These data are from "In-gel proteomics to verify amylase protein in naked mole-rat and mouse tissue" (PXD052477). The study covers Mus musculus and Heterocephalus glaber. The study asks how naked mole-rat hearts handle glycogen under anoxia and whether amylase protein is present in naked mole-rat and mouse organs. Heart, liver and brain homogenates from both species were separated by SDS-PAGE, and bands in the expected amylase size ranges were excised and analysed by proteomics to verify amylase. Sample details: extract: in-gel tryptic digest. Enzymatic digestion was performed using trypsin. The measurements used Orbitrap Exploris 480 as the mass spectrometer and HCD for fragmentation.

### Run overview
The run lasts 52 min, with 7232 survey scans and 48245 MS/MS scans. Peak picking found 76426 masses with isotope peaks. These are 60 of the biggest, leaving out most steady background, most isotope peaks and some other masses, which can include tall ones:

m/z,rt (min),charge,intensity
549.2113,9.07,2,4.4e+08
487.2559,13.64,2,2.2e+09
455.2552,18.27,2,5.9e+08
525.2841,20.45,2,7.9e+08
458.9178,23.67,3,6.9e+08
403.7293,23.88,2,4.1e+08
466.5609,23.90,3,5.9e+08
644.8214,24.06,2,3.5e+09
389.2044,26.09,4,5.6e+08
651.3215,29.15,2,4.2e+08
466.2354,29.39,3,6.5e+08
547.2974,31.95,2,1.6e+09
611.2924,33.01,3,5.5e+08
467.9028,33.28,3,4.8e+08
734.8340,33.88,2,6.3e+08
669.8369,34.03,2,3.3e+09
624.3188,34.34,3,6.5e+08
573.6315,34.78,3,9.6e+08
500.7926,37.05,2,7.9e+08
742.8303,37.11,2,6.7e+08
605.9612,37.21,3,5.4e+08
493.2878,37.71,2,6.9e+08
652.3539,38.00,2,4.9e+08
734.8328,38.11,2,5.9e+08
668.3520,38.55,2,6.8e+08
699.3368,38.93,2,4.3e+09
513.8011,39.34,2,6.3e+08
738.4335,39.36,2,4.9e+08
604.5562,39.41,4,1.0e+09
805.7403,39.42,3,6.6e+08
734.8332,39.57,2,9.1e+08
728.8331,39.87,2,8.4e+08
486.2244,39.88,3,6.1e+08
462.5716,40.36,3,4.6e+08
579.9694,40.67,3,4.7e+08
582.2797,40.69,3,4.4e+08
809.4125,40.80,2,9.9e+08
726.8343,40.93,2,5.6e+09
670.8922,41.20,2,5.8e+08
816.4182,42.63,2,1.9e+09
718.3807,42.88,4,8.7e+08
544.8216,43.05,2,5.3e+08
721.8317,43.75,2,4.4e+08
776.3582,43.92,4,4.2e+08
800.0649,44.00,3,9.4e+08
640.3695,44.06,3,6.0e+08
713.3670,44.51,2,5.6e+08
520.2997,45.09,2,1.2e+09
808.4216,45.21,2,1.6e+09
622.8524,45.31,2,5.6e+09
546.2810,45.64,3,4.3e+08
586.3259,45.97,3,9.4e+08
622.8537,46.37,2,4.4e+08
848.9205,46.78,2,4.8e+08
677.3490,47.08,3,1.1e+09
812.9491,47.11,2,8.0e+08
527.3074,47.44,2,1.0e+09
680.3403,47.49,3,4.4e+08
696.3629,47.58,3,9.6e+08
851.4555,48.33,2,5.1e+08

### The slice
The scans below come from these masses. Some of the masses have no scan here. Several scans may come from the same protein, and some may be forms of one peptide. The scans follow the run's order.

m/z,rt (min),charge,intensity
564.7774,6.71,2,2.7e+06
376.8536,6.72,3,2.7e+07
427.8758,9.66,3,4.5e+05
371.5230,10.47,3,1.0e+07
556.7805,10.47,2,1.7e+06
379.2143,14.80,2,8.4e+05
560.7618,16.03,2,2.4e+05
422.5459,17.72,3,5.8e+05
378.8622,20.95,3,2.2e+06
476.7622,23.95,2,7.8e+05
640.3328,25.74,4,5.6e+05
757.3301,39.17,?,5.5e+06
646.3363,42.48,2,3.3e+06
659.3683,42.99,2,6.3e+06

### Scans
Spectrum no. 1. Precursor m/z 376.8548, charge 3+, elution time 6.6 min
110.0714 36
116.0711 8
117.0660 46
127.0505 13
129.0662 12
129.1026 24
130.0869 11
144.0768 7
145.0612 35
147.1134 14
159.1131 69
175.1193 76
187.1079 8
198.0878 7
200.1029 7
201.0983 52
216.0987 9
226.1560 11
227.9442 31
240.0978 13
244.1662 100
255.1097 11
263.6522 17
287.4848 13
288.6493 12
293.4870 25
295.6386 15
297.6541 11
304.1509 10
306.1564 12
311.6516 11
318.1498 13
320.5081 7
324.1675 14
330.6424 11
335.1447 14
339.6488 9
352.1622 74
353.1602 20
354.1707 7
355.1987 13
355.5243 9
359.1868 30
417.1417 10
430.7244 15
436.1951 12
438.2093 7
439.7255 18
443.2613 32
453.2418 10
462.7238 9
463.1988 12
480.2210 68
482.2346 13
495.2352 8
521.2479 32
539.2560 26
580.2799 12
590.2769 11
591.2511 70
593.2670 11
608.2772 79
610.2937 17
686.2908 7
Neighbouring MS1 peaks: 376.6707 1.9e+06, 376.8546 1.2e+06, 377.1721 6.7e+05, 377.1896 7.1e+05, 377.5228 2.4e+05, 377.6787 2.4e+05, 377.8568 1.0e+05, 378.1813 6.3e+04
ID: SVHGGTM[Oxidation]AQPK
Conf.: confident
Fragment matches: [(110.0714, "H immonium"), (129.1026, "y1-H2O"), (130.0869, "y1-NH3"), (147.1134, "y1"), (159.1131, "a2"), (187.1079, "b2"), (198.0878, "int GGT-H2O"), (216.0987, "int GGT"), (226.1560, "y2-H2O"), (244.1662, "y2"), (306.1564, "b3-H2O"), (324.1675, "b3"), (355.1987, "y3-NH3"), (355.5243, "precursor-CH4SO³⁺"), (438.2093, "b5"), (443.2613, "y4"), (462.7238, "y9-H2O²⁺"), (521.2479, "b6-H2O"), (539.2560, "b6"), (686.2908, "b7")]

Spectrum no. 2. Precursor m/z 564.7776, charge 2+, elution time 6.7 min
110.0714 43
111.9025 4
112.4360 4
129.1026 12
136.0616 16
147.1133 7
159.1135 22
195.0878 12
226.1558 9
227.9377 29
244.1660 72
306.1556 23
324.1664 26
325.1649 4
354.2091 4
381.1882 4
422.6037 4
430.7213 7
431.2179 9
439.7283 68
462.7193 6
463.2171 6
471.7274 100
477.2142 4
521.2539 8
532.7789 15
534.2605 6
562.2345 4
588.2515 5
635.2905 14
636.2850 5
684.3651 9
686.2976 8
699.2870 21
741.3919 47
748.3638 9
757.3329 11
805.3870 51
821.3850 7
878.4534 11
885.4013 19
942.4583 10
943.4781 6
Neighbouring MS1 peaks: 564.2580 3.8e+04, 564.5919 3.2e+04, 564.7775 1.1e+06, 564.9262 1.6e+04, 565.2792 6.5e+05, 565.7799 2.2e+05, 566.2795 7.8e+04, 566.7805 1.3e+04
Same neutral mass as scan 1, in a different charge state and at about the same time. The peaks in common include that scan's b3, b7, y1 and y2.
ID: SVHGGTM[Oxidation]AQPK
Conf.: confident
Fragment matches: [(110.0714, "H immonium"), (129.1026, "y1-H2O"), (147.1133, "y1"), (159.1135, "a2"), (195.0878, "int HG"), (226.1558, "y2-H2O"), (244.1660, "y2"), (306.1556, "b3-H2O"), (324.1664, "b3"), (381.1882, "b4"), (439.7283, "y9-CH4SO²⁺"), (462.7193, "y9-H2O²⁺"), (463.2171, "y9-NH3²⁺"), (471.7274, "y9²⁺"), (521.2539, "y10²⁺"), (532.7789, "precursor-CH4SO²⁺"), (684.3651, "y7-CH4SO"), (686.2976, "b7"), (741.3919, "y8-CH4SO"), (748.3638, "y7"), (757.3329, "b8"), (805.3870, "y8"), (878.4534, "y9-CH4SO"), (885.4013, "b9"), (942.4583, "y9")]

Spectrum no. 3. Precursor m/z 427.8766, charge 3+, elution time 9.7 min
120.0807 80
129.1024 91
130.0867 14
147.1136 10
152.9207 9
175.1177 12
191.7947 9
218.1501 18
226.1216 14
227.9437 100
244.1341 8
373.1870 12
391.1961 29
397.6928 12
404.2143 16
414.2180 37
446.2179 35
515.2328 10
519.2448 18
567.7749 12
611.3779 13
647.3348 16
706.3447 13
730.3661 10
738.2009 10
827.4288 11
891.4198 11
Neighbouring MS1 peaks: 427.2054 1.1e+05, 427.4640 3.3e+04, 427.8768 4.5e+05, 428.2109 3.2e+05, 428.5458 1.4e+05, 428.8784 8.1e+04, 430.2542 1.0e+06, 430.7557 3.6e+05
ID: FKDPM[Oxidation]KDGEAK
Conf.: confident
Fragment matches: [(120.0807, "F immonium"), (129.1024, "y1-H2O"), (130.0867, "y1-NH3"), (147.1136, "y1"), (218.1501, "y2"), (373.1870, "b3-H2O"), (391.1961, "b3"), (397.6928, "y7²⁺"), (404.2143, "y4"), (414.2180, "y8-CH4SO²⁺"), (446.2179, "y8²⁺"), (519.2448, "y5"), (567.7749, "y10²⁺"), (647.3348, "y6"), (827.4288, "y8-CH4SO"), (891.4198, "y8")]

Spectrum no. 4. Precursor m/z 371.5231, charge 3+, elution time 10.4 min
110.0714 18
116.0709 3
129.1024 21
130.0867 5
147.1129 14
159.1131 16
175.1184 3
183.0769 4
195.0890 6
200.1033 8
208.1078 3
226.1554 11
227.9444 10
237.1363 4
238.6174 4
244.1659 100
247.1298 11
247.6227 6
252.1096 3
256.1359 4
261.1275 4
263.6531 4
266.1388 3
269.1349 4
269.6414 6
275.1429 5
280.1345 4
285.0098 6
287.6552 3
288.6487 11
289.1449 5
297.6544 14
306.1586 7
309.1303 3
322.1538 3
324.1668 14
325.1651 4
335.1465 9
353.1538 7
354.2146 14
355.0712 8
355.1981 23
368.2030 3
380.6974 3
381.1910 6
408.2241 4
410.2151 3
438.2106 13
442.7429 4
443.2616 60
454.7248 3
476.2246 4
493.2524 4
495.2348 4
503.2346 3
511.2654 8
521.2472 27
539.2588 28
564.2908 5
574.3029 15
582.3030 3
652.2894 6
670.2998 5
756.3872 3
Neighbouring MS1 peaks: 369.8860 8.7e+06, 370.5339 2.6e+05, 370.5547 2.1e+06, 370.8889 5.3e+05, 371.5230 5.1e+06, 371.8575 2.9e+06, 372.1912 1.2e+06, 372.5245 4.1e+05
Against scan 2, the neutral mass is about 15.99 Da lighter. Recurring here: that scan's b3, b4, y1 and y2. Shifted by that mass: that scan's b7 to 670.2998.
ID: SVHGGTMAQPK
Conf.: confident
Fragment matches: [(110.0714, "H immonium"), (129.1024, "y1-H2O"), (130.0867, "y1-NH3"), (147.1129, "y1"), (159.1131, "a2"), (195.0890, "int HG"), (200.1033, "int AQ"), (226.1554, "y2-H2O"), (237.1363, "int VH"), (244.1659, "y2"), (252.1096, "int HGG"), (261.1275, "b6-H2O²⁺"), (287.6552, "y5²⁺"), (306.1586, "b3-H2O"), (324.1668, "b3"), (354.2146, "y3-H2O"), (355.1981, "y3-NH3"), (381.1910, "b4"), (410.2151, "a5"), (438.2106, "b5"), (443.2616, "y4"), (454.7248, "y9-H2O²⁺"), (511.2654, "a6"), (521.2472, "b6-H2O"), (539.2588, "b6"), (574.3029, "y5"), (652.2894, "b7-H2O"), (670.2998, "b7")]

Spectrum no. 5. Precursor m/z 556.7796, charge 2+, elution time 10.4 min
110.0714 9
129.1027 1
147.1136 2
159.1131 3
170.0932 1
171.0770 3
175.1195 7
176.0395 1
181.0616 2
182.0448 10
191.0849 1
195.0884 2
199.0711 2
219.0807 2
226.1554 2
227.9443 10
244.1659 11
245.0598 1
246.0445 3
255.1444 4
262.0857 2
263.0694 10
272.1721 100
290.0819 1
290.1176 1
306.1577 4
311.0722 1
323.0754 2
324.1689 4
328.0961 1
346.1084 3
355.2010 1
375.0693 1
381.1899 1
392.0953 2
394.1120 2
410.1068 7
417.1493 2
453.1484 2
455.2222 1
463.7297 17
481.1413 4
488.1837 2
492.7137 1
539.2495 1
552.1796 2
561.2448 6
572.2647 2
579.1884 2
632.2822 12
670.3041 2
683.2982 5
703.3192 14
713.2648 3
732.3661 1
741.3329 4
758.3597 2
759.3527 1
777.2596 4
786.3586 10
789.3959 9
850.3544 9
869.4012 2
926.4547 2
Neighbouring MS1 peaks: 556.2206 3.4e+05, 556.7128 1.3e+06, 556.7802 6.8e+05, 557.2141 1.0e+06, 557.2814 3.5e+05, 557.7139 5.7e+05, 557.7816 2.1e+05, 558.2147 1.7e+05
Same neutral mass as scan 4, in a different charge state and at about the same time. The peaks in common include scan 4's b3, b4, b6, b7, y1 and y2.
ID: SVHGGTMAQPK
Conf.: confident
Fragment matches: [(110.0714, "H immonium"), (129.1027, "y1-H2O"), (147.1136, "y1"), (159.1131, "a2"), (226.1554, "y2-H2O"), (244.1659, "y2"), (290.1176, "int GTM"), (306.1577, "b3-H2O"), (324.1689, "b3"), (355.2010, "y3-NH3"), (381.1899, "b4"), (455.2222, "y9-NH3²⁺"), (463.7297, "y9²⁺"), (539.2495, "b6"), (670.3041, "b7"), (732.3661, "y7"), (741.3329, "b8"), (789.3959, "y8"), (869.4012, "b9"), (926.4547, "y9")]

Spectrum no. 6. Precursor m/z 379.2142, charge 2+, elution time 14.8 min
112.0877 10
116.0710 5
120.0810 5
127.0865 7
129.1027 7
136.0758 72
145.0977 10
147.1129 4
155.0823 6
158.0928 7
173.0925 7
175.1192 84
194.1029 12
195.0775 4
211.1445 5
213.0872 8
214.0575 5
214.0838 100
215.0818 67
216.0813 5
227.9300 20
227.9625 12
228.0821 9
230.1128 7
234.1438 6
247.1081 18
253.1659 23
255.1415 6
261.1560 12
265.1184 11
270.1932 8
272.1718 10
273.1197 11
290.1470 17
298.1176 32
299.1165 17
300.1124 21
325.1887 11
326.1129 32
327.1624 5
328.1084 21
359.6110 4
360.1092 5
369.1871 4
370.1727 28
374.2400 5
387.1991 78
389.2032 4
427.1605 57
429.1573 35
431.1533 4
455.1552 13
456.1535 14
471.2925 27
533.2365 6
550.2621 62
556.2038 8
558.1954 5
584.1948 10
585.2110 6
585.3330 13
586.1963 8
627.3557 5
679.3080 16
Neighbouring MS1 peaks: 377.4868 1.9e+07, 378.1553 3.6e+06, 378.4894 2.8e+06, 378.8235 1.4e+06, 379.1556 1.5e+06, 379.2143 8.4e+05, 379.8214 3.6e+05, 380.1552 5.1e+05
ID: ATNPLNK
Conf.: fairly confident
Fragment matches: [(129.1027, "y1-H2O"), (145.0977, "a2"), (147.1129, "y1"), (155.0823, "b2-H2O"), (173.0925, "b2"), (261.1560, "y2"), (374.2400, "y3"), (471.2925, "y4"), (585.3330, "y5")]

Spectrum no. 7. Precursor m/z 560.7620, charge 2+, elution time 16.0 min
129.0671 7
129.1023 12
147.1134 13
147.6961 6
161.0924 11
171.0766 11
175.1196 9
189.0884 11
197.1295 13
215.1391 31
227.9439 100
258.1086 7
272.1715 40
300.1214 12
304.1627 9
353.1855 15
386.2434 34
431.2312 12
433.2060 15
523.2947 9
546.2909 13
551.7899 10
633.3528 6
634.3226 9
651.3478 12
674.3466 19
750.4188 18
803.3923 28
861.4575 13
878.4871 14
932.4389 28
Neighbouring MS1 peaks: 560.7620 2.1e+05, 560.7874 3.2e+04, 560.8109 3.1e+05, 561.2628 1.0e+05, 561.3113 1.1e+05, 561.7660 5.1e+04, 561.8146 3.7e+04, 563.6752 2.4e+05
ID: STEEQLEER
Conf.: confident
Fragment matches: [(161.0924, "a2"), (171.0766, "b2-H2O"), (175.1196, "y1"), (189.0884, "b2"), (300.1214, "b3-H2O"), (304.1627, "y2"), (433.2060, "y3"), (546.2909, "y4"), (674.3466, "y5"), (803.3923, "y6"), (932.4389, "y7")]

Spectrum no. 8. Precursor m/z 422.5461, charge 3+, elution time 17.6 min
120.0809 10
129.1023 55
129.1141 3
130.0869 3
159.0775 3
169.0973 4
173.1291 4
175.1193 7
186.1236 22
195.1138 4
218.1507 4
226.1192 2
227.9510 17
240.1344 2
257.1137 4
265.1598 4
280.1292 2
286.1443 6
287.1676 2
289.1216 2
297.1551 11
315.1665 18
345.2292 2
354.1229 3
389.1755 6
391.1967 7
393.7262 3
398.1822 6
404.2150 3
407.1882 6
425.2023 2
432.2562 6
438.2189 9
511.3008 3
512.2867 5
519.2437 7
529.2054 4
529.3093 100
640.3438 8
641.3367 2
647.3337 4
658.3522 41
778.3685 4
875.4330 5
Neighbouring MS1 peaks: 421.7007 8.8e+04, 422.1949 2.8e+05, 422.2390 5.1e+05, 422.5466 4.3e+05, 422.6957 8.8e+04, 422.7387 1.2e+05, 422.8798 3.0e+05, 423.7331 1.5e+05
Compared with scan 3, this peptide measures about 15.99 Da lighter. Recurring here: that scan's b3, y2, y4, y5 and y6. Moved by the same mass, divided by the ion's charge: that scan's y8 to 875.4330, y8²⁺ to 438.2189.
ID: FKDPMKDGEAK
Conf.: confident
Fragment matches: [(120.0809, "F immonium"), (129.1023, "y1-H2O"), (130.0869, "y1-NH3"), (218.1507, "y2"), (315.1665, "y6-H2O²⁺"), (391.1967, "b3"), (404.2150, "y4"), (438.2189, "y8²⁺"), (519.2437, "y5"), (647.3337, "y6"), (778.3685, "y7"), (875.4330, "y8")]

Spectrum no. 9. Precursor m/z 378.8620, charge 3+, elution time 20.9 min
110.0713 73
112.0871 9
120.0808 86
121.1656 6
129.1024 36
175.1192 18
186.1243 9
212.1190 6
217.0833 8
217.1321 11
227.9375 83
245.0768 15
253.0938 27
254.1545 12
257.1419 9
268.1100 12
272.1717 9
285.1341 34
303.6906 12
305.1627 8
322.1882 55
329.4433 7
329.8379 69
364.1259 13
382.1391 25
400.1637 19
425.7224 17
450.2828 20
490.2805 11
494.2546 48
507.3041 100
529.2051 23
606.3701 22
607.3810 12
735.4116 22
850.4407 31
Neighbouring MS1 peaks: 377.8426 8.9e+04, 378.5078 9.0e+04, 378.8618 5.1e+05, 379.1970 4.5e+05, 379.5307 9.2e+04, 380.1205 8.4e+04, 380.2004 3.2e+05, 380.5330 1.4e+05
ID: FHDEVGKFR
Conf.: confident
Fragment matches: [(110.0713, "H immonium"), (112.0871, "R-NH3 immonium"), (120.0808, "F immonium"), (175.1192, "y1"), (186.1243, "int GK"), (217.0833, "int DE-CO"), (217.1321, "y3-NH3²⁺"), (245.0768, "int DE"), (253.0938, "int HD"), (254.1545, "y4²⁺"), (257.1419, "a2"), (285.1341, "b2"), (303.6906, "y5²⁺"), (305.1627, "y2-NH3"), (322.1882, "y2"), (329.8379, "y8³⁺"), (364.1259, "int HDE-H2O"), (382.1391, "int HDE"), (400.1637, "b3"), (425.7224, "y7²⁺"), (450.2828, "y3"), (490.2805, "y4-NH3"), (494.2546, "y8²⁺"), (507.3041, "y4"), (529.2051, "b4"), (606.3701, "y5"), (735.4116, "y6"), (850.4407, "y7")]

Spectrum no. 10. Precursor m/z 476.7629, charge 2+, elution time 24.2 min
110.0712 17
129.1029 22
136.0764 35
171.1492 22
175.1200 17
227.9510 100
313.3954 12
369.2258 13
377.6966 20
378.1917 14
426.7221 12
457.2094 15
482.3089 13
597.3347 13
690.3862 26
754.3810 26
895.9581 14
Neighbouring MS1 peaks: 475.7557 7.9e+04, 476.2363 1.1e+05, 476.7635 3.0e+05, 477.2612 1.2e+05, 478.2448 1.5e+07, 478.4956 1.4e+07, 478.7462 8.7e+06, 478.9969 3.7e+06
ID: not identified

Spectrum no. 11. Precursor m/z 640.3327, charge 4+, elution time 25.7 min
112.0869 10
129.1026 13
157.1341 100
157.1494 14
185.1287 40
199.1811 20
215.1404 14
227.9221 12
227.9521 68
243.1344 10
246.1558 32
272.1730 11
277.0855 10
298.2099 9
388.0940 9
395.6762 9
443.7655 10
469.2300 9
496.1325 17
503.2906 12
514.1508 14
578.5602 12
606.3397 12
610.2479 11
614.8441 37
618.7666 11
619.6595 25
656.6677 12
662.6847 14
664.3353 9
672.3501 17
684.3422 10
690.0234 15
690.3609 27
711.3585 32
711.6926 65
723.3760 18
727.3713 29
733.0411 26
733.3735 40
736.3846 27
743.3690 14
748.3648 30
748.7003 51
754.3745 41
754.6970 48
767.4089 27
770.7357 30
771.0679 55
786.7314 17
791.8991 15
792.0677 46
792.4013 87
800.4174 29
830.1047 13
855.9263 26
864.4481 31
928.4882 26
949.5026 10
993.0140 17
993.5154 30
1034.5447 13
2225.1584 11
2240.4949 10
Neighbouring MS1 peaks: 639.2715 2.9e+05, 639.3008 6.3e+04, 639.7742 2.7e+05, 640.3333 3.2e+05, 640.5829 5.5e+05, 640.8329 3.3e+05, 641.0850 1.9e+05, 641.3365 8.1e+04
ID: not identified

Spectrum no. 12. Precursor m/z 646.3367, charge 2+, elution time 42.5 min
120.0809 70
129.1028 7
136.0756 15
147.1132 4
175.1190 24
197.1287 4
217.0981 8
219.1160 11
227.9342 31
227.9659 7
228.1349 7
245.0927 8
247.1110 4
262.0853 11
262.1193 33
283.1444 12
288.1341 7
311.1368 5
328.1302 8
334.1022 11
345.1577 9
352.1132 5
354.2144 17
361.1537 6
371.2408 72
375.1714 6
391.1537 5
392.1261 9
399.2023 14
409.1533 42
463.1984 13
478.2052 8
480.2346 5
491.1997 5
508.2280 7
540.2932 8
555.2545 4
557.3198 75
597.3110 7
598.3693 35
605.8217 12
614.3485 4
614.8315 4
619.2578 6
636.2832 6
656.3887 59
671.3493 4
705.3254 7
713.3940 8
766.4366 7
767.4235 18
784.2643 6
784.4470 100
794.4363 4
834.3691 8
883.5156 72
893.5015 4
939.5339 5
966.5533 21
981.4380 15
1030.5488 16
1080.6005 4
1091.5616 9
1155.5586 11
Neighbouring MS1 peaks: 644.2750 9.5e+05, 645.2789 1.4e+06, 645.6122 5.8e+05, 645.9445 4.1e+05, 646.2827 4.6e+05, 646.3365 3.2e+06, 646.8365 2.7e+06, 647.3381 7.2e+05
ID: FNM[Oxidation]VQVWPVR
Conf.: confident
Fragment matches: [(120.0809, "F immonium"), (175.1190, "y1"), (197.1287, "int PV"), (219.1160, "int M[Oxidation]V-CO"), (228.1349, "int VQ"), (245.0927, "b2-NH3"), (247.1110, "int M[Oxidation]V"), (262.0853, "int NM[Oxidation]"), (262.1193, "b2"), (345.1577, "b3-CH4SO"), (354.2144, "y3-NH3"), (361.1537, "int NM[Oxidation]V"), (371.2408, "y3"), (375.1714, "int M[Oxidation]VQ"), (392.1261, "b3-NH3"), (409.1533, "b3"), (491.1997, "b4-NH3"), (508.2280, "b4"), (540.2932, "y4-NH3"), (557.3198, "y4"), (619.2578, "b5-NH3"), (636.2832, "b5"), (656.3887, "y5"), (671.3493, "b6-CH4SO"), (767.4235, "y6-NH3"), (784.4470, "y6"), (883.5156, "y7"), (966.5533, "y8-CH4SO"), (1030.5488, "y8"), (1080.6005, "y9-CH4SO")]

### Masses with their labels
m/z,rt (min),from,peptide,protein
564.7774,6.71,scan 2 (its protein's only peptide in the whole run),SVHGGTM[Oxidation]AQPK,SEPT7 (rests on one peptide)
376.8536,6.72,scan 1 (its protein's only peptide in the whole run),SVHGGTM[Oxidation]AQPK,SEPT7 (rests on one peptide)
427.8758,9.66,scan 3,FKDPM[Oxidation]KDGEAK,ATP6V1A
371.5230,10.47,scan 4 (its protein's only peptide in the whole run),SVHGGTMAQPK,SEPT7 (rests on one peptide)
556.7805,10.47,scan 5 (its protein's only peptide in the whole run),SVHGGTMAQPK,SEPT7 (rests on one peptide)
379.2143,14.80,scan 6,ATNPLNK,Gga1
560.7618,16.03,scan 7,STEEQLEER,Kctd17
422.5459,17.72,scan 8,FKDPMKDGEAK,ATP6V1A
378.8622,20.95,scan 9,FHDEVGKFR,Gga1
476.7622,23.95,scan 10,unknown,-
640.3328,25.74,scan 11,unknown,-
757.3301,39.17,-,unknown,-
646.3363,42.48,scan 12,FNM[Oxidation]VQVWPVR,ATP6V1A
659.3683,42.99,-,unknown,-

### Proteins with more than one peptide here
- Scans 3, 8 and 12: 2 peptides of V-type proton ATPase catalytic subunit A (ATP6V1A, A0A0N8EU31, Heterocephalus glaber). These scans cover residues 204-213 and 587-597 of its 618 residues.
- Scans 6 and 9: 2 peptides of ADP-ribosylation factor-binding protein GGA1 (Gga1, Q8R0H9, Mus musculus). These scans cover residues 17-23 and 81-89 of its 635 residues.